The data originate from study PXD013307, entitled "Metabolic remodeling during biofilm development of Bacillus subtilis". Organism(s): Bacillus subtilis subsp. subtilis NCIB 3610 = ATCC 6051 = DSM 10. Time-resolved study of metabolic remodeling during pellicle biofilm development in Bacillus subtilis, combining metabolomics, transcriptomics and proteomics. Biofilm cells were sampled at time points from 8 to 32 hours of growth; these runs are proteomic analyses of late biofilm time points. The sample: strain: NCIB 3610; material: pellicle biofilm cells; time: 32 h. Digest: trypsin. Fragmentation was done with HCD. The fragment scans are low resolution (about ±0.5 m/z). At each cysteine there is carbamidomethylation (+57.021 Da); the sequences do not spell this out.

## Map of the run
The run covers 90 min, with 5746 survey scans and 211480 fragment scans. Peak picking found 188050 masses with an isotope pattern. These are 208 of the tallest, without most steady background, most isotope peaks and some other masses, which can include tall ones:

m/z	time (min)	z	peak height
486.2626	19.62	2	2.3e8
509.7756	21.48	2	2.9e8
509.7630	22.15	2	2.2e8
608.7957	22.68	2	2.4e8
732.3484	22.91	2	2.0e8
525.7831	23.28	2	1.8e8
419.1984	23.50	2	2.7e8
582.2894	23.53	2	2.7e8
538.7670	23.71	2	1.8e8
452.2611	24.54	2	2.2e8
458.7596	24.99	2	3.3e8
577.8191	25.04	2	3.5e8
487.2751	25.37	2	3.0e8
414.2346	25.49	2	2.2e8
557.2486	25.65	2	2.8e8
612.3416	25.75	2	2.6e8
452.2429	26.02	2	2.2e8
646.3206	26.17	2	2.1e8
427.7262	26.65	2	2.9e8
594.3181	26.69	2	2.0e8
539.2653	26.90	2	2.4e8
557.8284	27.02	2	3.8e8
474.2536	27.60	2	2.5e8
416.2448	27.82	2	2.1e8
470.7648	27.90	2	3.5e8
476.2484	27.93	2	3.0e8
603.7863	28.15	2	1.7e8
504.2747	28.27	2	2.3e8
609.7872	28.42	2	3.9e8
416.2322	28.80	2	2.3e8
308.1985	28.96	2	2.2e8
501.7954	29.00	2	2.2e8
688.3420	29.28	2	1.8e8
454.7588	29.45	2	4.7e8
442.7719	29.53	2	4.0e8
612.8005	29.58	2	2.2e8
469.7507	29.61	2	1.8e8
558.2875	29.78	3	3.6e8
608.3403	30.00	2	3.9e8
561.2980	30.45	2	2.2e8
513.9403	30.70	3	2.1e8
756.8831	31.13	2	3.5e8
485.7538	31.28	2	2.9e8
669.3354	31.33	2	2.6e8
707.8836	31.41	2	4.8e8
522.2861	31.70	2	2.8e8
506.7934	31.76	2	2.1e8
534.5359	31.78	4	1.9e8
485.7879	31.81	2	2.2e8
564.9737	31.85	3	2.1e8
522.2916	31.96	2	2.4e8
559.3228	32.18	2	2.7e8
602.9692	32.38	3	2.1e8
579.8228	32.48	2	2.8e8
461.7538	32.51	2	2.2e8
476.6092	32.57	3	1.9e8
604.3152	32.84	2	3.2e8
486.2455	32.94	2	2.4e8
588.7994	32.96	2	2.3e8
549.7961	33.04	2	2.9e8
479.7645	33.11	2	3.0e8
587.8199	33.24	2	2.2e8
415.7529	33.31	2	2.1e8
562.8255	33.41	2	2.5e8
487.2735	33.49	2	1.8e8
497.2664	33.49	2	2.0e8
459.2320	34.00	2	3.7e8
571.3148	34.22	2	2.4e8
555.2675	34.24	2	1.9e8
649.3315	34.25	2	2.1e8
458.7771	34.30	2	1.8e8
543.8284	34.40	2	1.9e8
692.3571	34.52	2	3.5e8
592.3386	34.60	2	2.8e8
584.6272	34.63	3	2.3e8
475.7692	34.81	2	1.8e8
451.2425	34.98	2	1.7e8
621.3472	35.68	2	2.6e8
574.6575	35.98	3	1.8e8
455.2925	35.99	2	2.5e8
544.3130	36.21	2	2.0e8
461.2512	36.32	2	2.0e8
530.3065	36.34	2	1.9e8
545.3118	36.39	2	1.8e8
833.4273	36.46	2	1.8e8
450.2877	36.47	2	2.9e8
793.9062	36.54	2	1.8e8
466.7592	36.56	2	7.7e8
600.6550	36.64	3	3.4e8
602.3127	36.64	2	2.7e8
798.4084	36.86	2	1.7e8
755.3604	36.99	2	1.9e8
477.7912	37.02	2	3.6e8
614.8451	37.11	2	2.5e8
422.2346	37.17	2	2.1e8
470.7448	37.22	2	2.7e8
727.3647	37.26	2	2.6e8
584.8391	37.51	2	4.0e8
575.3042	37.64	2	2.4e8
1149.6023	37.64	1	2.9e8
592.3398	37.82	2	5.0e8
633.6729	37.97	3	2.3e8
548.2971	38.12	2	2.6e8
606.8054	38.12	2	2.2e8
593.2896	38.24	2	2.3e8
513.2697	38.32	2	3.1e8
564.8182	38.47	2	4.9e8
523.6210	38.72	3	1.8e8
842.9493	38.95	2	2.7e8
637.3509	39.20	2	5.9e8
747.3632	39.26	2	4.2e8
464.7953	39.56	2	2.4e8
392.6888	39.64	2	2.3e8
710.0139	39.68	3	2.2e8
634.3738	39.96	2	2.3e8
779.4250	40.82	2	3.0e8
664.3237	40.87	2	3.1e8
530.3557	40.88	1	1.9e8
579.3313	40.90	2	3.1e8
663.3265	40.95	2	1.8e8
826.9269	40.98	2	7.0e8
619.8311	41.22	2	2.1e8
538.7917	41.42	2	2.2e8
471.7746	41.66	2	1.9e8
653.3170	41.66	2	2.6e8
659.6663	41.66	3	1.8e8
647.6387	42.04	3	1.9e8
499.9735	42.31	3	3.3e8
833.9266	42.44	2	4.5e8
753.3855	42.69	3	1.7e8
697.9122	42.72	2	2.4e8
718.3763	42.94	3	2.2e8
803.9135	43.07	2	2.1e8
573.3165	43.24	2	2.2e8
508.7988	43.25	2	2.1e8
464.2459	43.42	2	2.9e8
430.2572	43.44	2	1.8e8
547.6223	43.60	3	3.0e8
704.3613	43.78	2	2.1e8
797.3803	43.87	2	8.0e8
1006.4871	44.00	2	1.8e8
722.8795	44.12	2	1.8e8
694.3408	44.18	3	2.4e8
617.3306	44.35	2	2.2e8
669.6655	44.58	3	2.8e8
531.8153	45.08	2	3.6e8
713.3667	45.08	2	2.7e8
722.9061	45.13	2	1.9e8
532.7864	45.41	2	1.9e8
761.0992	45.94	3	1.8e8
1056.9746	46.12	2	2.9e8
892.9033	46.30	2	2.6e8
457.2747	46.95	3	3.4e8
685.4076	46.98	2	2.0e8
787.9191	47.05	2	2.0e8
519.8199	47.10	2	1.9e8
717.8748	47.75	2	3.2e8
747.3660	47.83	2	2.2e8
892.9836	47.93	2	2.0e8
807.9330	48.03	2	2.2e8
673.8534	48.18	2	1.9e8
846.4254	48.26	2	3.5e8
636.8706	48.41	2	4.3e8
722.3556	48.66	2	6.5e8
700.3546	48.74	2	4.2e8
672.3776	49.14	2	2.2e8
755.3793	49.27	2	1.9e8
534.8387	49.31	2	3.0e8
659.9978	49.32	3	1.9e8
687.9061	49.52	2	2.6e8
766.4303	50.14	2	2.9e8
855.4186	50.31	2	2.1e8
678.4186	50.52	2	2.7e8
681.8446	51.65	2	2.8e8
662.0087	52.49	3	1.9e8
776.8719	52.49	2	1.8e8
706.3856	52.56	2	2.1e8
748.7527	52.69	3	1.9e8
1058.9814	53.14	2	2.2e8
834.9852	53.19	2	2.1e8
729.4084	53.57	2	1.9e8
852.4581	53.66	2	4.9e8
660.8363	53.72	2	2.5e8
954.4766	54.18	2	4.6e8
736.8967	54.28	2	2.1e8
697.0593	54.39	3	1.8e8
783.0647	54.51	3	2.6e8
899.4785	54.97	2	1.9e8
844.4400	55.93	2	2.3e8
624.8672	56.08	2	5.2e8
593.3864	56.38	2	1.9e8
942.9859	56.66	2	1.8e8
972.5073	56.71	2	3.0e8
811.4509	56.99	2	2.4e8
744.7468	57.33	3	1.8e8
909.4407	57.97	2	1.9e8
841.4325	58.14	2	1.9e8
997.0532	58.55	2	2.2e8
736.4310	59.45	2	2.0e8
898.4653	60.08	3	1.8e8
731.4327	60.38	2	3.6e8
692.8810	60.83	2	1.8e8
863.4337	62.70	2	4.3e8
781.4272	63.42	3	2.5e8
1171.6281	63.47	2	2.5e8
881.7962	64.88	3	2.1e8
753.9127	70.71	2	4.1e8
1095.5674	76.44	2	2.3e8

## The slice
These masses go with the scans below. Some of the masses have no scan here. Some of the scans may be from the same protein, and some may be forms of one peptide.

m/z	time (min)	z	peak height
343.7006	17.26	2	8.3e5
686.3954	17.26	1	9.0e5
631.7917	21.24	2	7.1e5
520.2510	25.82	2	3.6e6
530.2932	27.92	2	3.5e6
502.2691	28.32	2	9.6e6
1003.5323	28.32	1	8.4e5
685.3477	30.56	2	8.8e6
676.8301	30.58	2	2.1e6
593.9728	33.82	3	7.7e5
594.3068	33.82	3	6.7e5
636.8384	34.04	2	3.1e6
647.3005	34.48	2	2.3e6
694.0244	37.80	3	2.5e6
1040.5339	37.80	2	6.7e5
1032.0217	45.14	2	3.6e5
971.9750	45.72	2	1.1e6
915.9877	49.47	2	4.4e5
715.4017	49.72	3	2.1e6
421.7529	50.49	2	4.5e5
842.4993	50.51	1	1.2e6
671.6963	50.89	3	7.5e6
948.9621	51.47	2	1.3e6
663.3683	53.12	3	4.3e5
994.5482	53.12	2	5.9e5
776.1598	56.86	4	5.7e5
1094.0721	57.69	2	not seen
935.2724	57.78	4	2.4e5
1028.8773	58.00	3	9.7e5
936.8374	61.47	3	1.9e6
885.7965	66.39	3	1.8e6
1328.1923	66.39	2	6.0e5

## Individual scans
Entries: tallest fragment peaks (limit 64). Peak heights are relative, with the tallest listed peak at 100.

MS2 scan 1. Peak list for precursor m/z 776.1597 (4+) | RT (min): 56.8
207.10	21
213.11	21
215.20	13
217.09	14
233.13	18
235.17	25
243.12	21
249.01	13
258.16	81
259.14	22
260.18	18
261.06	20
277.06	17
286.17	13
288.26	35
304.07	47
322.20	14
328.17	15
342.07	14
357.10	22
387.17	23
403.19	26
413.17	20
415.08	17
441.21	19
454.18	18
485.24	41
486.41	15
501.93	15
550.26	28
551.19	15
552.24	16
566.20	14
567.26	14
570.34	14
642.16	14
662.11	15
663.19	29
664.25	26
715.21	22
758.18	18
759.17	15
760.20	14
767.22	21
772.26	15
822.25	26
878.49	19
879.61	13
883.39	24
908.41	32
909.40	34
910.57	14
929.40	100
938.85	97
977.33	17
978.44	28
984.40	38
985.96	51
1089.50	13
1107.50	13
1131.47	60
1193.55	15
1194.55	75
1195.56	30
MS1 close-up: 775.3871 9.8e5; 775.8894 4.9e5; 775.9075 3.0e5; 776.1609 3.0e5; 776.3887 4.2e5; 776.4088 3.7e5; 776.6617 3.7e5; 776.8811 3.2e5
Marked peaks: 485.24 y5; 715.21 y7; 772.26 y14++; 822.25 y15++; 878.49 y16++; 929.40 y17++; 985.96 y18++; 235.17 b2; 322.20 b3; 550.26 b5; 1131.47 b10; 566.20 b10++; 1193.55 b21++; 217.09 b2-H2O; 304.07 b3-H2O; 207.10 a2; 243.12 y2-NH3 or y5++; 486.41 y5 isotope
Candidates:
1. M[Oxidation]SSDLKPDQLLTIVDREVSLEETPGALK selected as M+1 (confidence 90%)
From: Putative quinone oxidoreductase YhfP (yhfP, O07615)

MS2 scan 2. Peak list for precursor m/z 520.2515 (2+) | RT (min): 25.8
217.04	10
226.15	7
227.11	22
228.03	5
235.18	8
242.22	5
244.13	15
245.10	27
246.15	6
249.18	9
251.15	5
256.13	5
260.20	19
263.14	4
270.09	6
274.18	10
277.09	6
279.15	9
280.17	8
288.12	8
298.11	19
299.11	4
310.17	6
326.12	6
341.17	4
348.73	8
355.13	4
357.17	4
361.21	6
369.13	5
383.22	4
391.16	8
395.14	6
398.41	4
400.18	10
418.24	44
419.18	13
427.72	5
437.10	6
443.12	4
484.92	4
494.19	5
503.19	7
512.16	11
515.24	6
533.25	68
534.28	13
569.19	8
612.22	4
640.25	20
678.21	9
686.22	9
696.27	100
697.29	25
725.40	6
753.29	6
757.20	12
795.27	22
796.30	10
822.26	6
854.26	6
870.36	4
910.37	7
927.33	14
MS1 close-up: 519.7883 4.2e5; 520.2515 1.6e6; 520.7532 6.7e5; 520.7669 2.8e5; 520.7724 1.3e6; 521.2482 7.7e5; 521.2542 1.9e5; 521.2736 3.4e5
Marked peaks: 260.20 y2; 361.21 y3; 418.24 y4; 533.25 y5; 696.27 y6; 348.73 y6++; 795.27 y7; 910.37 y8; 245.10 b2; 242.22 y2-H2O; 400.18 y4-H2O; 515.24 y5-H2O; 227.11 b2-H2O; 326.12 b3-H2O; 217.04 a2; 419.18 y4 isotope; 534.28 y5 isotope; 697.29 y6 isotope; 796.30 y7 isotope
Candidates:
1. EDVYDGTLK (confidence 99%)
From: Putative quinone oxidoreductase YhfP (yhfP, O07615)

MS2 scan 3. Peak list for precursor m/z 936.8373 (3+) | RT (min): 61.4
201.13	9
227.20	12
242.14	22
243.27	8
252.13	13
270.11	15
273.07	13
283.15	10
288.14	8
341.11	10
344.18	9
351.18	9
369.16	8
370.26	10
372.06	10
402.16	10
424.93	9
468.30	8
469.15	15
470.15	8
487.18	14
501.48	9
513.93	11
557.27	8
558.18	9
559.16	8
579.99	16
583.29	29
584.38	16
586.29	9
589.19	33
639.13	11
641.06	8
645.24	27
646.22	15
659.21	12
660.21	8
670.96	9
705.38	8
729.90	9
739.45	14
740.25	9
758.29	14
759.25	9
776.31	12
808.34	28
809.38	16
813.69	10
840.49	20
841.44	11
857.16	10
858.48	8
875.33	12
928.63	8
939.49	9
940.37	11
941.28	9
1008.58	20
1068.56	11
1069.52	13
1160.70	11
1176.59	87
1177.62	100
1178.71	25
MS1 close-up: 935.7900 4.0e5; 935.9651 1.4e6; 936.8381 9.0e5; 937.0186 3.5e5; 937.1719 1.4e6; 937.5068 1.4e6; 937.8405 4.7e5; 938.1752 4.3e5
Marked peaks: 288.14 y2; 201.13 y3++; 645.24 y5; 808.34 y6; 1008.58 y8; 1176.59 y10; 242.14 b2; 705.38 b7; 776.31 b8; 875.33 b9; 270.11 y2-H2O; 589.19 b6-NH3 or y10++; 758.29 b8-H2O or b17-H2O++; 646.22 y5 isotope; 809.38 y6 isotope
Candidates:
1. IQYGGSVAVSGLTGGGEVPATVYPFILR (confidence 90%)
From: Putative quinone oxidoreductase YhfP (yhfP, O07615)

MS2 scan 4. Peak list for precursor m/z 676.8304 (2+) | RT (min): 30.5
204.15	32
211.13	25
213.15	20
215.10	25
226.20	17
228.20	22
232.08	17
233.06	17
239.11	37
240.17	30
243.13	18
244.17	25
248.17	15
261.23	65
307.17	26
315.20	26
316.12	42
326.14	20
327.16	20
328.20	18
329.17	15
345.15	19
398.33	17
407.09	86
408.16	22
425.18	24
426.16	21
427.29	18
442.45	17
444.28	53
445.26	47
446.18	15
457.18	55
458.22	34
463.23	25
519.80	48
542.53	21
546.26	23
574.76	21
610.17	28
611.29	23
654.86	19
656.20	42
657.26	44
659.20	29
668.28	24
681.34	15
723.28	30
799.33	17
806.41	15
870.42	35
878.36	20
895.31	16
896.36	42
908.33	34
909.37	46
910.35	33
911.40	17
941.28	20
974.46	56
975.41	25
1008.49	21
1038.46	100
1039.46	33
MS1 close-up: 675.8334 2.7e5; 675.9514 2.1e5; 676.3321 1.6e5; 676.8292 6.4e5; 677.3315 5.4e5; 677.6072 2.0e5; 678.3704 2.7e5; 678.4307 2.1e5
Marked peaks: 248.17 y2; 463.23 y4; 610.17 y5; 723.28 y6; 870.42 y7; 941.28 y8; 1038.46 y9; 519.80 y9++; 315.20 b3; 345.15 y3-NH3; 1039.46 y9 isotope
Candidates:
1. DAQPAFIM[Oxidation]TNTK (confidence 90%)
2. [Gln->pyro-Glu]-QQWQGAVDPVGGK (confidence 10%)
The fragments do not clearly separate these candidates.
From: Dimodular nonribosomal peptide synthase (dhbF, P45745)

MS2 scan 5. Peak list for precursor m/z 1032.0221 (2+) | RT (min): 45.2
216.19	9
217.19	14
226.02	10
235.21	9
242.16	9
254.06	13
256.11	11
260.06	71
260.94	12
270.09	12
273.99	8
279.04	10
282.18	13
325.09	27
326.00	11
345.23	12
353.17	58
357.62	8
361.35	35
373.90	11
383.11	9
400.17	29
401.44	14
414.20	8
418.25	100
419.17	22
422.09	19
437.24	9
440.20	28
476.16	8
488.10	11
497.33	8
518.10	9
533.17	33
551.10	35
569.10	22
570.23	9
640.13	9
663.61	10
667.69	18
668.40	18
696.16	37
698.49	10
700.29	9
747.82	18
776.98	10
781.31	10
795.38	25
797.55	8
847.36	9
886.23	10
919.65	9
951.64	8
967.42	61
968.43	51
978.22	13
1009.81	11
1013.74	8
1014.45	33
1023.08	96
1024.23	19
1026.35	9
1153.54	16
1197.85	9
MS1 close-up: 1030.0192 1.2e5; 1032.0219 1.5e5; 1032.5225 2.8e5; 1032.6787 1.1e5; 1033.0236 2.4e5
Against scan 2, the neutral mass is about 1023.54 Da heavier. Recurring here: that scan's y2, y3, y4, y5, y6 and y7.
Marked peaks: 260.06 y2; 361.35 y3; 418.25 y4; 533.17 y5; 696.16 y6; 795.38 y7; 698.49 y12++; 747.82 y13++; 282.18 b3; 353.17 b4; 440.20 b5; 569.10 b6; 668.40 b7; 781.31 b8; 1153.54 b11; 242.16 y2-H2O; 400.17 y4-H2O; 422.09 b5-H2O; 551.10 b6-H2O; 254.06 a3; 325.09 a4; 1023.08 p-H2O++; 419.17 y4 isotope; 570.23 b6 isotope
Candidates:
1. [Gln->pyro-Glu]-QLGASEVISREDVYDGTLK (confidence 99%)
From: Putative quinone oxidoreductase YhfP (yhfP, O07615)

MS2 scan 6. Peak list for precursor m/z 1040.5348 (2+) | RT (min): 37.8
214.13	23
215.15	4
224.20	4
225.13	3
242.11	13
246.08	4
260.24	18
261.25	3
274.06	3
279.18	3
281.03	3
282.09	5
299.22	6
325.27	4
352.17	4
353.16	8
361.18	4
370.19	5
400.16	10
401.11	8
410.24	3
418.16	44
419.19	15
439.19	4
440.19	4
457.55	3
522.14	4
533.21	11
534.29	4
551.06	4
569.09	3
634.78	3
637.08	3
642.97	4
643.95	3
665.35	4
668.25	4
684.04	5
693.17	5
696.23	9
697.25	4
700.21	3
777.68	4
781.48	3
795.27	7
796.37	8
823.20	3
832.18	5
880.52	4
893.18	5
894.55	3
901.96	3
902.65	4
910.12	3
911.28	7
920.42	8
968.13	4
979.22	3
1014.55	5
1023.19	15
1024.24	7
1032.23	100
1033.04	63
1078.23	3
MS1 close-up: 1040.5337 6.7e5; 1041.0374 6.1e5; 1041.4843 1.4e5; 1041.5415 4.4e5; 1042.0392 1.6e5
Against scan 5, this peptide measures about 17.03 Da heavier. Shared peaks include that scan's y2, y3, y4, y5, y6 and y7. Shifted by that mass: that scan's b3 to 299.22, b4 to 370.19.
Marked peaks: 260.24 y2; 361.18 y3; 418.16 y4; 533.21 y5; 696.23 y6; 795.27 y7; 920.42 y17++; 242.11 b2; 299.22 b3; 370.19 b4; 400.16 y4-H2O; 224.20 b2-H2O; 281.03 b3-H2O; 282.09 b3-NH3; 352.17 b4-H2O; 353.16 b4-NH3; 439.19 b5-H2O; 569.09 b6-NH3; 668.25 b7-NH3; 781.48 b8-NH3; 214.13 a2; 419.19 y4 isotope; 534.29 y5 isotope; 697.25 y6 isotope
Candidates:
1. QLGASEVISREDVYDGTLK (confidence 99%)
From: Putative quinone oxidoreductase YhfP (yhfP, O07615)

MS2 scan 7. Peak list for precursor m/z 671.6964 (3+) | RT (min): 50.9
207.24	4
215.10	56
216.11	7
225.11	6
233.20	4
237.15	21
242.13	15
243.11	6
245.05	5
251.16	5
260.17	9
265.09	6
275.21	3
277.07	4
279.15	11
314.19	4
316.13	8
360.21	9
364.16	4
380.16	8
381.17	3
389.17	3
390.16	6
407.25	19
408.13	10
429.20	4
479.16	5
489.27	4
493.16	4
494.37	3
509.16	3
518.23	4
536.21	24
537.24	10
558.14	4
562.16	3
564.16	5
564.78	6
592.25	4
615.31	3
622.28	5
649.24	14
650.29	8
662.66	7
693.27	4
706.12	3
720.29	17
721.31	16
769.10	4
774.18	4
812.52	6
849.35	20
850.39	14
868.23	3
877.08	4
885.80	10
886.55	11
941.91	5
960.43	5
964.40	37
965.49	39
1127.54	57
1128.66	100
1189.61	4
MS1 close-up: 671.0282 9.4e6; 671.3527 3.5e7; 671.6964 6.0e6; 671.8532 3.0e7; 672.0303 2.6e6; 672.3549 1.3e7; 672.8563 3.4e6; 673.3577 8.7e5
Marked peaks: no ion series assigned
Candidates: no reliable match

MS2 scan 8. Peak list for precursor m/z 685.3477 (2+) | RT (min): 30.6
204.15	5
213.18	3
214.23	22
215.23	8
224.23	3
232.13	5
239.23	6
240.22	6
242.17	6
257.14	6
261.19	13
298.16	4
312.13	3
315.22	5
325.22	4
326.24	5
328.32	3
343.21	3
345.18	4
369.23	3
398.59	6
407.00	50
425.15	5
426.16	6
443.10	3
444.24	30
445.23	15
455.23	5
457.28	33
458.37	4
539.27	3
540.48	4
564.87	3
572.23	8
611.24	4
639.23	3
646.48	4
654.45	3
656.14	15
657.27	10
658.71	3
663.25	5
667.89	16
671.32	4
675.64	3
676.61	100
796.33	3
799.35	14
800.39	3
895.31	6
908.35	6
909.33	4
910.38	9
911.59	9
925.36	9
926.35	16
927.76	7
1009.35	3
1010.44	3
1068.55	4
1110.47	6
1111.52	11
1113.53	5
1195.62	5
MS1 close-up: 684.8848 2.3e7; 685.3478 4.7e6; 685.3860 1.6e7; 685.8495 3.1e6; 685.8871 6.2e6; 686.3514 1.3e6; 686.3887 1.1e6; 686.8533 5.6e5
Marked peaks: 204.15 y2; 261.19 y3; 457.28 y5; 572.23 y6; 799.35 y9; 1113.53 y11; 257.14 b2; 443.10 b3; 1010.44 b9; 343.21 y4-NH3; 654.45 y7-NH3; 910.38 y10-NH3; 239.23 b2-H2O; 240.22 b2-NH3; 425.15 b3-H2O; 426.16 b3-NH3; 611.24 b5-NH3; 895.31 b8-H2O; 1195.62 a12; 676.61 p-H2O++; 458.37 y5 isotope; 800.39 y9 isotope
Candidates:
1. QQWQGAVDPVGGK (confidence 99%)
From: Putative quinone oxidoreductase YhfP (yhfP, O07615)

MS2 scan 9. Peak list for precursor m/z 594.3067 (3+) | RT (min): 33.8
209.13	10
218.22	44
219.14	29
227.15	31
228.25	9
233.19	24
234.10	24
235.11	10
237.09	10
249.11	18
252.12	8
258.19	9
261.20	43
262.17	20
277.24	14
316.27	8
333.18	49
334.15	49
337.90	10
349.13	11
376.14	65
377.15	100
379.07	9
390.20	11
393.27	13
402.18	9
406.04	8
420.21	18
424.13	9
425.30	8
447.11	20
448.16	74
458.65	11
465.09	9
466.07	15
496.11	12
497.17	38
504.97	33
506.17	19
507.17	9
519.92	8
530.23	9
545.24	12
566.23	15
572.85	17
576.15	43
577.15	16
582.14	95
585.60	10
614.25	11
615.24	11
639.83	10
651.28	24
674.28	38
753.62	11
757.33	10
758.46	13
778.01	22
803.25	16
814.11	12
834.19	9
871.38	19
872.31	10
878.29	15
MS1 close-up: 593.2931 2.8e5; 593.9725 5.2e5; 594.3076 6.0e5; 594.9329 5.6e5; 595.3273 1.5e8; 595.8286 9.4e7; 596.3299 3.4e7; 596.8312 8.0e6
Marked peaks: 261.20 y3; 545.24 y7; 757.33 y9; 871.38 y11; 504.97 y12++; 582.14 y14++; 834.19 y18++; 227.15 b2; 390.20 b3; 209.13 b2-H2O; 872.31 y11 isotope
Candidates:
1. IIYLDPGHGGPDGGAVGGK selected as M+1 (confidence 99%)
From: Germination-specific N-acetylmuramoyl-L-alanine amidase (cwlD, P50864)

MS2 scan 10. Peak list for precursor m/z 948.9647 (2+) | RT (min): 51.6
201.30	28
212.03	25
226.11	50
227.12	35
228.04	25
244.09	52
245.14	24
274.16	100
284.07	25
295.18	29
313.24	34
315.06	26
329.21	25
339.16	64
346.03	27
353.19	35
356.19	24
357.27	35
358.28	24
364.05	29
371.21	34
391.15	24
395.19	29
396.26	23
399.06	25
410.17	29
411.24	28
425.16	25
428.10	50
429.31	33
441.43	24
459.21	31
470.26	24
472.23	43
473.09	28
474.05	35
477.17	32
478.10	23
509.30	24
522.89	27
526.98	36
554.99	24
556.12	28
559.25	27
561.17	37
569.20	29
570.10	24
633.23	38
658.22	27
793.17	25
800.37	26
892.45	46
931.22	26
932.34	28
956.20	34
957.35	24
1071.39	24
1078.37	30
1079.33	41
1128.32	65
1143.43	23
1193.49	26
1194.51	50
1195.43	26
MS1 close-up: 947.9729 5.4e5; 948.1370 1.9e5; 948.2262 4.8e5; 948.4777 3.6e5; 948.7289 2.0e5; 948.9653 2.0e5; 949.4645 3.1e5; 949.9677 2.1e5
Marked peaks: 274.16 y2; 633.23 y5; 793.17 y6; 956.20 y7; 244.09 b3; 357.27 b4; 470.26 b5; 226.11 b3-H2O; 339.16 b4-H2O; 509.30 b6-H2O; 329.21 a4; 957.35 y7 isotope
Candidates:
1. GVSLLGIDSVYCPM[Oxidation]DVR (confidence 99%)
From: Putative quinone oxidoreductase YhfP (yhfP, O07615)

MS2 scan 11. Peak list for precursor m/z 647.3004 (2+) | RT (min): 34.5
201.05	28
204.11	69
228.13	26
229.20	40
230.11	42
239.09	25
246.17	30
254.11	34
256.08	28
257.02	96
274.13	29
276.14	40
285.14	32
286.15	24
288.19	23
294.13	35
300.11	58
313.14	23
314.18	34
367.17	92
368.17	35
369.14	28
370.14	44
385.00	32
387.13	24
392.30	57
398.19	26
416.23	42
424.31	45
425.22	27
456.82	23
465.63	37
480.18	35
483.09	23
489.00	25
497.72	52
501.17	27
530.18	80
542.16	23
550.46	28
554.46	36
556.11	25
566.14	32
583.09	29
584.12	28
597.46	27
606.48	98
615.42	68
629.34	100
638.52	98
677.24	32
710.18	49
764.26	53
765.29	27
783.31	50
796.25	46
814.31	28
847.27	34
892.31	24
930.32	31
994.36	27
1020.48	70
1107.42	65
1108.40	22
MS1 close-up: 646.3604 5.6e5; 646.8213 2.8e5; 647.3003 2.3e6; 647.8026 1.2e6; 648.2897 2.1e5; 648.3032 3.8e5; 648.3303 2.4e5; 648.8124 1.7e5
Marked peaks: 204.11 y2; 367.17 y3; 677.24 y5; 764.26 y6; 892.31 y7; 1020.48 y9; 1107.42 y10; 554.46 y10++; 274.13 b2; 256.08 b2-H2O; 313.14 b3-H2O; 246.17 a2; 530.18 y4 or b5; 638.52 p-H2O++; 765.29 y6 isotope; 1108.40 y10 isotope
Candidates:
1. WSGAQSFYYGK (confidence 98%)
From: Germination-specific N-acetylmuramoyl-L-alanine amidase (cwlD, P50864)

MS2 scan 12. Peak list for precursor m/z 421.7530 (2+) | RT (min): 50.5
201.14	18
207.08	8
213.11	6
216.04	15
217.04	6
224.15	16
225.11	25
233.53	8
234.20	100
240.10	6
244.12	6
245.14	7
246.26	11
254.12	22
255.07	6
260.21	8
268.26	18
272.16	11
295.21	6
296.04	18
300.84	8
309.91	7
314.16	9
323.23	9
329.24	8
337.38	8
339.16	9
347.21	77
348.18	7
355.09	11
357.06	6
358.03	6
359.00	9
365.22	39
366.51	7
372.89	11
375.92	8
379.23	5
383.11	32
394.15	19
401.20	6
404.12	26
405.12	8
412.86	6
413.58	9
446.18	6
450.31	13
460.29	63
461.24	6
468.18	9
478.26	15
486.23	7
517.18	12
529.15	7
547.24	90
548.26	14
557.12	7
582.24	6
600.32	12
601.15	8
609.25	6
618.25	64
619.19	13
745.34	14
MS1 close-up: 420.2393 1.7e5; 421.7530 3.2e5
Marked peaks: 234.20 y2; 347.21 y3; 460.29 y4; 547.24 y5; 618.25 y6; 225.11 b2; 296.04 b3; 383.11 b4; 609.25 b6; 216.04 y2-H2O; 600.32 y6-H2O; 207.08 b2-H2O; 365.22 b4-H2O; 478.26 b5-H2O; 461.24 y4 isotope; 548.26 y5 isotope; 619.19 y6 isotope
Candidates:
1. [Gln->pyro-Glu]-QLASLLSK (confidence 99%)
From: Putative quinone oxidoreductase YhfP (yhfP, O07615)

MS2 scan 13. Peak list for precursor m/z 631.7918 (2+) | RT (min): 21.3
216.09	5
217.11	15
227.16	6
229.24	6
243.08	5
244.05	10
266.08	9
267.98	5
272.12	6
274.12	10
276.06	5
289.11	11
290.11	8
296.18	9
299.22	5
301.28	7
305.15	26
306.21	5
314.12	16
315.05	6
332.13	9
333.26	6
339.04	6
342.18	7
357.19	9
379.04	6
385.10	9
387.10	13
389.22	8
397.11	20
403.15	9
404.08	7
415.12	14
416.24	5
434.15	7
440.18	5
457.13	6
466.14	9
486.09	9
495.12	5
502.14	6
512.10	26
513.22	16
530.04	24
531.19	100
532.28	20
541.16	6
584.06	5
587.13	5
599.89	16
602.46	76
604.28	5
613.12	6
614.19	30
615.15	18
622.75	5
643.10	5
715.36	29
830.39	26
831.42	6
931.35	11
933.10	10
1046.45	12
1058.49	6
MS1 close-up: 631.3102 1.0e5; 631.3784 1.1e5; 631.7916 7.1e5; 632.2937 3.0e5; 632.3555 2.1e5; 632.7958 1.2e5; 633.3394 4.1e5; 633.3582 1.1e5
Marked peaks: 305.15 y3; 434.15 y4; 531.19 y5; 602.46 y6; 715.36 y7; 830.39 y8; 931.35 y9; 466.14 y9++; 1046.45 y10; 217.11 b2; 332.13 b3; 314.12 b3-H2O; 415.12 b4-H2O; 530.04 b5-H2O; 622.75 p-H2O++; 532.28 y5 isotope; 831.42 y8 isotope
Candidates:
1. ESDTDLAPEGTK (confidence 99%)
From: Germination-specific N-acetylmuramoyl-L-alanine amidase (cwlD, P50864)

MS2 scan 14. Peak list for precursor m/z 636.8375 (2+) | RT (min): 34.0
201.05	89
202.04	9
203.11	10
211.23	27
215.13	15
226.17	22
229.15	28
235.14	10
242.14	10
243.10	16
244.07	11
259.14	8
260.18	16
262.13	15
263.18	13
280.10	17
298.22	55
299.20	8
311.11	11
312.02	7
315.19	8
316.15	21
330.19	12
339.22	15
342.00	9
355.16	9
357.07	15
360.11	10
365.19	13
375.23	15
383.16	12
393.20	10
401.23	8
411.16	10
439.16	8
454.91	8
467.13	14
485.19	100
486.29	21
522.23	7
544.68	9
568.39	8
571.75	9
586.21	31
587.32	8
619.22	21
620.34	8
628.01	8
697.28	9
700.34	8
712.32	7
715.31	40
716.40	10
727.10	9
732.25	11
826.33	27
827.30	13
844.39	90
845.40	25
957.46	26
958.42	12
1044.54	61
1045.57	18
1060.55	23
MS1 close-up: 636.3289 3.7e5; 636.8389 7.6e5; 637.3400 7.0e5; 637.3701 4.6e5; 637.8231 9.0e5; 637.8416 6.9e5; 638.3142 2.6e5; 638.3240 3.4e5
Marked peaks: 260.18 y2; 485.19 y5; 586.21 y6; 715.31 y7; 844.39 y8; 957.46 y9; 1044.54 y10; 229.15 b2; 316.15 b3; 242.14 y2-H2O; 243.10 y2-NH3; 298.22 b3-H2O; 411.16 b4-H2O; 201.05 a2; 401.23 a4; 628.01 p-H2O++; 486.29 y5 isotope; 587.32 y6 isotope; 716.40 y7 isotope; 845.40 y8 isotope; 958.42 y9 isotope; 1045.57 y10 isotope
Candidates:
1. EVSLEETPGALK (confidence 99%)
From: Putative quinone oxidoreductase YhfP (yhfP, O07615)

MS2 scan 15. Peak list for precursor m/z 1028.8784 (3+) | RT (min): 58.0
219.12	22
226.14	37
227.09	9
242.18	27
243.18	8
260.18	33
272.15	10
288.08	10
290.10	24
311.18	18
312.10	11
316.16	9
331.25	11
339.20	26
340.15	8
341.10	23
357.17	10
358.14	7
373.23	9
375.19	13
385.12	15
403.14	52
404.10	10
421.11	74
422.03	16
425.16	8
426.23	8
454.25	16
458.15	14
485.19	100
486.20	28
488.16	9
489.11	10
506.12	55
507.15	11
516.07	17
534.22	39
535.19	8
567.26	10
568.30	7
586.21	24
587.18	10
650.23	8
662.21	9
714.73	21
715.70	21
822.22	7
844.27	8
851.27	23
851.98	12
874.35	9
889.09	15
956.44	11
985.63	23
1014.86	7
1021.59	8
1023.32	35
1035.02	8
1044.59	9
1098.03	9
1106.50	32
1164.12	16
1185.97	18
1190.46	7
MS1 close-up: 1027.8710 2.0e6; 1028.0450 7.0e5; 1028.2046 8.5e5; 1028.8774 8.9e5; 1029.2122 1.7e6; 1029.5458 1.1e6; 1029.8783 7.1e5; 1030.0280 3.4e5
Compared with scan 14, this peptide measures about 1811.95 Da heavier. The peaks in common include scan 14's y2, y5, y8 and y10.
Marked peaks: 260.18 y2; 331.25 y3; 485.19 y5; 844.27 y8; 1044.59 y10; 822.22 y15++; 1106.50 y20++; 1164.12 y21++; 851.27 y23+++; 889.09 y24+++; 956.44 y26+++; 219.12 b2; 421.11 b4; 534.22 b5; 662.21 b6; 874.35 b8; 1185.97 b21++; 242.18 y2-H2O; 288.08 b3-H2O; 403.14 b4-H2O; 586.21 y6 or y16+++; 404.10 b4-H2O isotope; 422.03 b4 isotope; 486.20 y5 isotope; 535.19 b5 isotope
Candidates:
1. MSSDLKPDQLLTIVDREVSLEETPGALK (confidence 99%)
From: Putative quinone oxidoreductase YhfP (yhfP, O07615)

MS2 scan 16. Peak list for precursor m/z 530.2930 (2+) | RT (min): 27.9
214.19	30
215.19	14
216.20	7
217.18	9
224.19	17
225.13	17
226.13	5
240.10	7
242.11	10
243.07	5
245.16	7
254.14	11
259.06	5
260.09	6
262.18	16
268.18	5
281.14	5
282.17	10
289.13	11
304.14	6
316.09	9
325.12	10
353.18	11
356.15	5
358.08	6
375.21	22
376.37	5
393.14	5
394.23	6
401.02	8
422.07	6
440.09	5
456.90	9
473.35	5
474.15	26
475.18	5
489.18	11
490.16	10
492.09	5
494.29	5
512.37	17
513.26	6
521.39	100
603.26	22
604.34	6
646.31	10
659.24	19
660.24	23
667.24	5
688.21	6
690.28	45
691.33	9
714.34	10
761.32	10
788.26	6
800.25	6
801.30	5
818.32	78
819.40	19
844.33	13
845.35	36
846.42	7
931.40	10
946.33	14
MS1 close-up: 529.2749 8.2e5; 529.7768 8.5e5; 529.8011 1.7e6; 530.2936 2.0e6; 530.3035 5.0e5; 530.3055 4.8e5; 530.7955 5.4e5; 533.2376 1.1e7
Marked peaks: 262.18 y2; 375.21 y3; 474.15 y4; 603.26 y5; 690.28 y6; 761.32 y7; 818.32 y8; 931.40 y9; 242.11 b2; 358.08 y3-NH3; 800.25 y8-H2O; 281.14 b3-H2O; 282.17 b3-NH3; 353.18 b4-NH3; 440.09 b5-NH3; 667.24 b7-H2O; 214.19 a2; 521.39 p-H2O++; 376.37 y3 isotope; 475.18 y4 isotope; 604.34 y5 isotope; 691.33 y6 isotope; 819.40 y8 isotope
Candidates:
1. QLGASEVISR (confidence 99%)
From: Putative quinone oxidoreductase YhfP (yhfP, O07615)

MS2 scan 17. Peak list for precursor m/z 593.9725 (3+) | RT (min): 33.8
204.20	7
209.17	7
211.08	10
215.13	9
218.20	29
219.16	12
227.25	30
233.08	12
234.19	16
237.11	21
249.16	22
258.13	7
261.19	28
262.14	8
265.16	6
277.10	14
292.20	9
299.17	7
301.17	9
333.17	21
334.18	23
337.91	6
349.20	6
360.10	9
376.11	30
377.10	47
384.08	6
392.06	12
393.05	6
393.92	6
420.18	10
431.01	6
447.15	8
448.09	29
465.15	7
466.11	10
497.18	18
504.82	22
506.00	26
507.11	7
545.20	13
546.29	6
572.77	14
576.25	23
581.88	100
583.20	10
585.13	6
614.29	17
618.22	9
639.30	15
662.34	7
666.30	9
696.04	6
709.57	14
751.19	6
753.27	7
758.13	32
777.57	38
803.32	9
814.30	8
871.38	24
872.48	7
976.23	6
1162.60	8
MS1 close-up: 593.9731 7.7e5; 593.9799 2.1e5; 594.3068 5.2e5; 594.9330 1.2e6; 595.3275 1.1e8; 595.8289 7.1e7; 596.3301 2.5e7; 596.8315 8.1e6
Marked peaks: 204.20 y2; 261.19 y3; 360.10 y4; 545.20 y7; 814.30 y10; 871.38 y11; 504.82 y12++; 1162.60 y14; 581.88 y14++; 639.30 y15++; 696.04 y16++; 777.57 y17++; 227.25 b2; 209.17 b2-H2O; 666.30 b14-H2O++; 618.22 b5 or b12++; 546.29 y7 isotope; 872.48 y11 isotope
Candidates:
1. IIYLDPGHGGPDGGAVGGK (confidence 99%)
From: Germination-specific N-acetylmuramoyl-L-alanine amidase (cwlD, P50864)

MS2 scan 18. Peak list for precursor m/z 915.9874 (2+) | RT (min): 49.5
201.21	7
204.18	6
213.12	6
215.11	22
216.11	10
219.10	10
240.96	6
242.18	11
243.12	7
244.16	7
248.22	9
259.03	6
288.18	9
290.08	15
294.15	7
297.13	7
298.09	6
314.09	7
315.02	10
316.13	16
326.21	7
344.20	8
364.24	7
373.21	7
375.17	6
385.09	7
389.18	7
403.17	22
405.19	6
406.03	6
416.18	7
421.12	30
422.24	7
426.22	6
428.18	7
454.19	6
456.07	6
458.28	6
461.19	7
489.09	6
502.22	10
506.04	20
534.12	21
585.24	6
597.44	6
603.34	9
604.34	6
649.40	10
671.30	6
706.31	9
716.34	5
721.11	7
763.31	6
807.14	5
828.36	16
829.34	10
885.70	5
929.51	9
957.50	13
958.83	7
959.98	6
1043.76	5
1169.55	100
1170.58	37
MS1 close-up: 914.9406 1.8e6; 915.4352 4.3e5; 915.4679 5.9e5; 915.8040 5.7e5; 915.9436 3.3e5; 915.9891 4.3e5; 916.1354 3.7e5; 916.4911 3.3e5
Compared with scan 15, the neutral mass is about 1253.65 Da lighter. Recurring here: scan 15's b2, b4 and b5.
Marked peaks: 290.08 y2; 389.18 y3; 502.22 y4; 603.34 y5; 716.34 y6; 957.50 y8; 1169.55 y10; 649.40 y11++; 706.31 y12++; 219.10 b2; 421.12 b4; 534.12 b5; 288.18 b3-H2O; 403.17 b4-H2O; 422.24 b4 isotope; 1170.58 y10 isotope
Candidates:
1. MSSDLKPDQLLTIVDR (confidence 99%)
From: Putative quinone oxidoreductase YhfP (yhfP, O07615)

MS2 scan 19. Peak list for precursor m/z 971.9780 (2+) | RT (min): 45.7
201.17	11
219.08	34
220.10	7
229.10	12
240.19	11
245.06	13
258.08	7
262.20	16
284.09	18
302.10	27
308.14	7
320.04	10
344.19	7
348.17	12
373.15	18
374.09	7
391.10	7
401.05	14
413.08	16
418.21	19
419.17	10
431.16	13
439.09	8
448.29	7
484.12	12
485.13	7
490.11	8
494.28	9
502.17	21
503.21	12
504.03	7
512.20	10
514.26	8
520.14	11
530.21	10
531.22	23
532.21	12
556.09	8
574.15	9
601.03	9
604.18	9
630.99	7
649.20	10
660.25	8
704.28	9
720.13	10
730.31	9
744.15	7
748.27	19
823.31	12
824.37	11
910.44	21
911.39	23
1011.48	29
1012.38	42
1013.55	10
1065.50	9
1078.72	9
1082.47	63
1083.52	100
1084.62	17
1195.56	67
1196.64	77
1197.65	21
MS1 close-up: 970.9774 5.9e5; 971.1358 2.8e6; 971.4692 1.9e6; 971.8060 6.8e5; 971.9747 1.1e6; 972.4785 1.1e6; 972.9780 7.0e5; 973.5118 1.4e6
Marked peaks: 262.20 y2; 418.21 y4; 531.22 y5; 660.25 y6; 823.31 y7; 910.44 y8; 1011.48 y9; 1082.47 y10; 1195.56 y11; 219.08 b2; 348.17 b3; 520.14 b5; 649.20 b6; 748.27 b7; 245.06 y2-NH3; 344.19 y3-NH3; 514.26 y5-NH3; 1065.50 y10-NH3; 201.17 b2-H2O; 502.17 b5-H2O; 730.31 b7-H2O; 320.04 a3
Candidates:
1. FAEGDEVIATSYELGVSR (confidence 99%)
From: Putative quinone oxidoreductase YhfP (yhfP, O07615)

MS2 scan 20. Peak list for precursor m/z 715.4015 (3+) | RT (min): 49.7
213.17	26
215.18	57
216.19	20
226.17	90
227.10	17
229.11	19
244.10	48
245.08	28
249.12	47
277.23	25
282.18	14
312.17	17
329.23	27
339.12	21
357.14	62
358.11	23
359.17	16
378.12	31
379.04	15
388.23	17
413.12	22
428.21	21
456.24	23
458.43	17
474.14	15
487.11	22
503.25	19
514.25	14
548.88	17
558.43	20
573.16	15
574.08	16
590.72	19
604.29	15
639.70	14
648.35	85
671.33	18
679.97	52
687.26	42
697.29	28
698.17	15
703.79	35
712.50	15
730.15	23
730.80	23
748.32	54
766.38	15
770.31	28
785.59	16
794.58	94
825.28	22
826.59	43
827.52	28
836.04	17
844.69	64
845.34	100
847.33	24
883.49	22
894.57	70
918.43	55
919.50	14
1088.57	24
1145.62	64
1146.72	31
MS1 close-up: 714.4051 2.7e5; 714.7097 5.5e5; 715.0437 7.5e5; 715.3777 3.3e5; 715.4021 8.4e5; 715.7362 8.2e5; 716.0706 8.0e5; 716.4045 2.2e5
Marked peaks: 748.32 y6; 847.33 y7; 918.43 y8; 1088.57 y10; 1145.62 y11; 573.16 y11++; 679.97 y14++; 730.80 y15++; 766.38 y16++; 794.58 y17++; 845.34 y18++; 894.57 y19++; 244.10 b3; 357.14 b4; 456.24 b5; 836.04 y18-H2O++; 339.12 b4-H2O; 428.21 a5; 919.50 y8 isotope; 1146.72 y11 isotope
Candidates:
1. GSVLVTGATGGVGGIAVSMLNKR (confidence 99%)
From: Putative quinone oxidoreductase YhfP (yhfP, O07615)

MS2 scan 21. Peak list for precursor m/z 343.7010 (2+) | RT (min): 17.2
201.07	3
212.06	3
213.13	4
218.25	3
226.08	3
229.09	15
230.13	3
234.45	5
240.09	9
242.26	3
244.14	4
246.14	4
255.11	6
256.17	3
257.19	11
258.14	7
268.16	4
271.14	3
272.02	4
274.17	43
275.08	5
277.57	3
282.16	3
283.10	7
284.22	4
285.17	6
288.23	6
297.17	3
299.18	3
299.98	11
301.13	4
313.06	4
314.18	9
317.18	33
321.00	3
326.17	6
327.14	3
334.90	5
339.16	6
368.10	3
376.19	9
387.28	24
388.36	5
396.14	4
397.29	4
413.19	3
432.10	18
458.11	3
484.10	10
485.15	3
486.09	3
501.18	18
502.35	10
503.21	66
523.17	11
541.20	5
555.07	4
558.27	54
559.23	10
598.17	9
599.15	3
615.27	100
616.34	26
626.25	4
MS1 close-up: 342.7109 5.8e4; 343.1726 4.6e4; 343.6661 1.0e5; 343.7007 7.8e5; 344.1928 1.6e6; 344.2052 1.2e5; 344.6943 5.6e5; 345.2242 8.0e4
Marked peaks: 274.17 y2; 387.28 y3; 501.18 y4; 558.27 y5; 615.27 y6; 299.98 b4; 413.19 b5; 598.17 y6-NH3; 396.14 b5-NH3; 388.36 y3 isotope; 559.23 y5 isotope; 599.15 y6-NH3 isotope; 616.34 y6 isotope
Candidates:
1. AGGNIVR (confidence 99%)
From: Putative quinone oxidoreductase YhfP (yhfP, O07615)

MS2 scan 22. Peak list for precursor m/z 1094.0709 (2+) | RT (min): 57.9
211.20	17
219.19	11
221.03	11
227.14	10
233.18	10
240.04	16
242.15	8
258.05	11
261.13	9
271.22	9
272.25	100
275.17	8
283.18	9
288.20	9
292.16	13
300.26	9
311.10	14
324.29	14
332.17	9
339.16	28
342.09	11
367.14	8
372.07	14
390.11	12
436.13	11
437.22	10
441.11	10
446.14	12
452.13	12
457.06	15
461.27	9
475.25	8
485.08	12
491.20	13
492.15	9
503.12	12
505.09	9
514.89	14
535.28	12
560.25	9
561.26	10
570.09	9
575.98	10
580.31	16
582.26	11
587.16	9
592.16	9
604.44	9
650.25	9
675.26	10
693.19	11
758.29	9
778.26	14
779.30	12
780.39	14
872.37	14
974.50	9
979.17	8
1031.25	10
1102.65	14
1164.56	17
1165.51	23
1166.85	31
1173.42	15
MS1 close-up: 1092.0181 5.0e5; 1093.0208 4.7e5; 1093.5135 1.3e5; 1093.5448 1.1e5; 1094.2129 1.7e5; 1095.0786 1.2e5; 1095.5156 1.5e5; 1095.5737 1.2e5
Marked peaks: 272.25 y2; 675.26 y6; 974.50 y9; 1102.65 y11; 1173.42 y12; 390.11 b3; 503.12 b4; 275.17 b2-H2O; 372.07 b3-H2O; 485.08 b4-H2O; 475.25 a4
Candidates:
1. EYPLILGIDAAGTVVSSNDPR (confidence 90%)
From: Putative quinone oxidoreductase YhfP (yhfP, O07615)

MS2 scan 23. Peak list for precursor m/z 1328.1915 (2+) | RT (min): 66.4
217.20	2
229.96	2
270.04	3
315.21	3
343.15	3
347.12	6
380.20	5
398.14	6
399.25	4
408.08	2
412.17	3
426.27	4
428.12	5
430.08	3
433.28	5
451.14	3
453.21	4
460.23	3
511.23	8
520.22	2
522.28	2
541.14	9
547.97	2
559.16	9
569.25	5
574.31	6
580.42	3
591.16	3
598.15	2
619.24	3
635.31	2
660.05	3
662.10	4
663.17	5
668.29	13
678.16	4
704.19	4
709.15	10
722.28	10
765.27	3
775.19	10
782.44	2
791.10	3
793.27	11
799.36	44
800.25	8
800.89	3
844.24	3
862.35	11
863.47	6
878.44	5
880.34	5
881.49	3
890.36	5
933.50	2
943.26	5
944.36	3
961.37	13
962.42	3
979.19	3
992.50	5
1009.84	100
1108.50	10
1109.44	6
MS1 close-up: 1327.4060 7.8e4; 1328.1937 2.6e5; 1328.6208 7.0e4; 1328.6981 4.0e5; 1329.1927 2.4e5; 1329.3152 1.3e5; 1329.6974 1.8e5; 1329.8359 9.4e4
Marked peaks: 347.12 y3; 460.23 y4; 574.31 y5; 799.36 y7; 1108.50 y10; 229.96 b3; 343.15 b4; 430.08 b5; 559.16 b6; 722.28 b7; 793.27 b8; 880.34 b9; 782.44 y7-NH3; 992.50 y9-NH3; 412.17 b5-H2O; 541.14 b6-H2O; 704.19 b7-H2O; 775.19 b8-H2O; 862.35 b9-H2O; 961.37 b10-H2O; 315.21 a4; 765.27 a8; 800.25 y7 isotope; 863.47 b9-H2O isotope; 881.49 b9 isotope; 962.42 b10-H2O isotope; 1109.44 y10 isotope
Candidates:
1. DGGLSEYASVPGDWLVPLPQNLSLK (confidence 99%)
From: Putative quinone oxidoreductase YhfP (yhfP, O07615)

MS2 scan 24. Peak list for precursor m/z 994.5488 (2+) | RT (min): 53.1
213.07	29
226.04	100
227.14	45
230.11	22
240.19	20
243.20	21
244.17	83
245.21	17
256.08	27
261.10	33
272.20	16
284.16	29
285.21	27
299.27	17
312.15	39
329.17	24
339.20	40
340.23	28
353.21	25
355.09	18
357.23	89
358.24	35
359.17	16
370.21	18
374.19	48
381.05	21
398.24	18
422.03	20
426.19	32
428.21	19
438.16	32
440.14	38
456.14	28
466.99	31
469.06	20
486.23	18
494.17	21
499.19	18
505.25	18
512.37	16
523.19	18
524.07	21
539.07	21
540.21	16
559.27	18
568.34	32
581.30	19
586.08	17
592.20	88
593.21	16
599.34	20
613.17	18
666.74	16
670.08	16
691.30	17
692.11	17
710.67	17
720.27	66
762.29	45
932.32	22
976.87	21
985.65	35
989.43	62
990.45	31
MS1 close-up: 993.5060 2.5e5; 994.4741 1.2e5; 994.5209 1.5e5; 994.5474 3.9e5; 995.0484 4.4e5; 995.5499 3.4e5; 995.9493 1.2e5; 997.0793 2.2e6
Compared with scan 20, the neutral mass is about 156.10 Da lighter. Recurring here: that scan's b3, b4 and b5. Moved by the same mass: that scan's y6 to 592.20 (y5 here), y7 to 691.30 (y6 here), y8 to 762.29 (y7 here), y10 to 932.32 (y9 here), y11 to 989.43 (y10 here).
Marked peaks: 261.10 y2; 374.19 y3; 505.25 y4; 592.20 y5; 691.30 y6; 762.29 y7; 932.32 y9; 989.43 y10; 244.17 b3; 357.23 b4; 456.14 b5; 226.04 b3-H2O; 339.20 b4-H2O; 438.16 b5-H2O; 329.17 a4; 428.21 a5; 985.65 p-H2O++; 593.21 y5 isotope; 990.45 y10 isotope
Candidates:
1. GSVLVTGATGGVGGIAVSMLNK (confidence 99%)
From: Putative quinone oxidoreductase YhfP (yhfP, O07615)

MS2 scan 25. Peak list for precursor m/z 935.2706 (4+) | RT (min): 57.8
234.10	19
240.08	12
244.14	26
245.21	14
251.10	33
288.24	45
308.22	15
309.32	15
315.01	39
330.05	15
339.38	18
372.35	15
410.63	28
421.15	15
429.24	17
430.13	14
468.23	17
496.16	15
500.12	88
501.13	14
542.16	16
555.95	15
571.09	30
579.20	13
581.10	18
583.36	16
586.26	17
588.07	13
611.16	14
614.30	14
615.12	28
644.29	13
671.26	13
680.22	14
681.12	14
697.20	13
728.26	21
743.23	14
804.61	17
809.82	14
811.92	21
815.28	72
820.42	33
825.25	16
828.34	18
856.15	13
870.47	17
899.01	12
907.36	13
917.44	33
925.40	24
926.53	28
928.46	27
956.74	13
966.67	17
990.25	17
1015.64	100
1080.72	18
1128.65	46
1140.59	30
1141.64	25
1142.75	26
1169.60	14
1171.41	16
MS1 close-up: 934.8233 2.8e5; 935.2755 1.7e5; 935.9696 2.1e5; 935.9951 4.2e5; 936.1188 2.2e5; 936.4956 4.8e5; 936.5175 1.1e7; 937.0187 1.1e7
Marked peaks: 244.14 y2; 372.35 y3; 429.24 y4; 542.16 y5; 1140.59 y11; 571.09 y11++; 251.10 b2; 308.22 b3; 421.15 b4; 697.20 b6; 828.34 b7; 925.40 b17++; 990.25 b18++; 1169.60 b10 or y23++
Candidates:
1. IHGIYLMQNVTKPGALIEVGFLSNPSEATLLGKPK selected as M+2 (confidence 95%)
From: Germination-specific N-acetylmuramoyl-L-alanine amidase (cwlD, P50864)

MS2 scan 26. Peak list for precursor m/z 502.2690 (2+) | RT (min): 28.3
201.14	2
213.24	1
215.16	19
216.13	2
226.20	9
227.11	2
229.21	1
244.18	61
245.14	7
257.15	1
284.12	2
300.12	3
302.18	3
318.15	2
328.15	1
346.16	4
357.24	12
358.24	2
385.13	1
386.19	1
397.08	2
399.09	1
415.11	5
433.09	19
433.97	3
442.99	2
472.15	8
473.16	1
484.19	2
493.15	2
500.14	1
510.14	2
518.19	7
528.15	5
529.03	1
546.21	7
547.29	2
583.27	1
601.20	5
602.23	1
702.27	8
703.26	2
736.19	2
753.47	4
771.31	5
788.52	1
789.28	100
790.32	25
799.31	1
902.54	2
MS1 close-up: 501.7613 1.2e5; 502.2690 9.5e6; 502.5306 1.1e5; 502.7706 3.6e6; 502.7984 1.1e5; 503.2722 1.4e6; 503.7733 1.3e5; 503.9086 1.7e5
Marked peaks: 244.18 y2; 357.24 y3; 472.15 y4; 601.20 y5; 702.27 y6; 789.28 y7; 215.16 b2; 302.18 b3; 226.20 y2-H2O; 771.31 y7-H2O; 493.15 p-H2O++; 358.24 y3 isotope; 473.16 y4 isotope; 602.23 y5 isotope; 703.26 y6 isotope; 790.32 y7 isotope
Candidates:
1. TISTEDLPK (confidence 99%)
From: Putative quinone oxidoreductase YhfP (yhfP, O07615)

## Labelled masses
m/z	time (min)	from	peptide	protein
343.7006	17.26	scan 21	AGGNIVR	yhfP
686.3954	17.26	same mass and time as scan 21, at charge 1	AGGNIVR	yhfP
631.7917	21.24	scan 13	ESDTDLAPEGTK	cwlD
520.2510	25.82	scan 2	EDVYDGTLK	yhfP
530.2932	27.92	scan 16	QLGASEVISR	yhfP
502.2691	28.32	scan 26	TISTEDLPK	yhfP
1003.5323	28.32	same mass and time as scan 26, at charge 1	TISTEDLPK	yhfP
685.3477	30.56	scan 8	QQWQGAVDPVGGK	yhfP
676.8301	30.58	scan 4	DAQPAFIM[Oxidation]TNTK	dhbF
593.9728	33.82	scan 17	IIYLDPGHGGPDGGAVGGK	cwlD
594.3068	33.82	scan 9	IIYLDPGHGGPDGGAVGGK selected as M+1	cwlD
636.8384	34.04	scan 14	EVSLEETPGALK	yhfP
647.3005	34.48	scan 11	WSGAQSFYYGK	cwlD
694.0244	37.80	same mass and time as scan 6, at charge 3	QLGASEVISREDVYDGTLK	yhfP
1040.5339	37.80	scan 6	QLGASEVISREDVYDGTLK	yhfP
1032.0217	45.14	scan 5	[Gln->pyro-Glu]-QLGASEVISREDVYDGTLK	yhfP
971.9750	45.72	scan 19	FAEGDEVIATSYELGVSR	yhfP
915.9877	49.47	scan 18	MSSDLKPDQLLTIVDR	yhfP
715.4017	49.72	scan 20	GSVLVTGATGGVGGIAVSMLNKR	yhfP
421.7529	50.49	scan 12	[Gln->pyro-Glu]-QLASLLSK	yhfP
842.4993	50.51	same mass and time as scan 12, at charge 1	[Gln->pyro-Glu]-QLASLLSK	yhfP
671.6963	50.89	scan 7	unassigned	-
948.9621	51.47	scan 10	GVSLLGIDSVYCPM[Oxidation]DVR	yhfP
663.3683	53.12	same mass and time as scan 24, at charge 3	GSVLVTGATGGVGGIAVSMLNK	yhfP
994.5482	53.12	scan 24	GSVLVTGATGGVGGIAVSMLNK	yhfP
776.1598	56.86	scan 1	M[Oxidation]SSDLKPDQLLTIVDREVSLEETPGALK selected as M+1	yhfP
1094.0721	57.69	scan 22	EYPLILGIDAAGTVVSSNDPR	yhfP
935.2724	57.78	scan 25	IHGIYLMQNVTKPGALIEVGFLSNPSEATLLGKPK selected as M+2	cwlD
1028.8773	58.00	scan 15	MSSDLKPDQLLTIVDREVSLEETPGALK	yhfP
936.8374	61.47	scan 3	IQYGGSVAVSGLTGGGEVPATVYPFILR	yhfP
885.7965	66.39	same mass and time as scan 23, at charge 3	DGGLSEYASVPGDWLVPLPQNLSLK	yhfP
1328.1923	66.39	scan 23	DGGLSEYASVPGDWLVPLPQNLSLK	yhfP

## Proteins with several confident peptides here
- Scans 1, 2, 3, 5, 6, 8, 10, 12, 14, 15, 16, 18, 19, 20, 21, 22, 23, 24 and 26: 17 peptides of Putative quinone oxidoreductase YhfP (yhfP, O07615). These scans cover residues 23-31, 53-123, 152-174, 193-211, 216-281 and 288-315 of its 330 residues.
- Scans 9, 11, 13, 17 and 25: 4 peptides of Germination-specific N-acetylmuramoyl-L-alanine amidase (cwlD, P50864). These scans cover residues 42-60, 90-101, 139-149 and 178-212 of its 237 residues.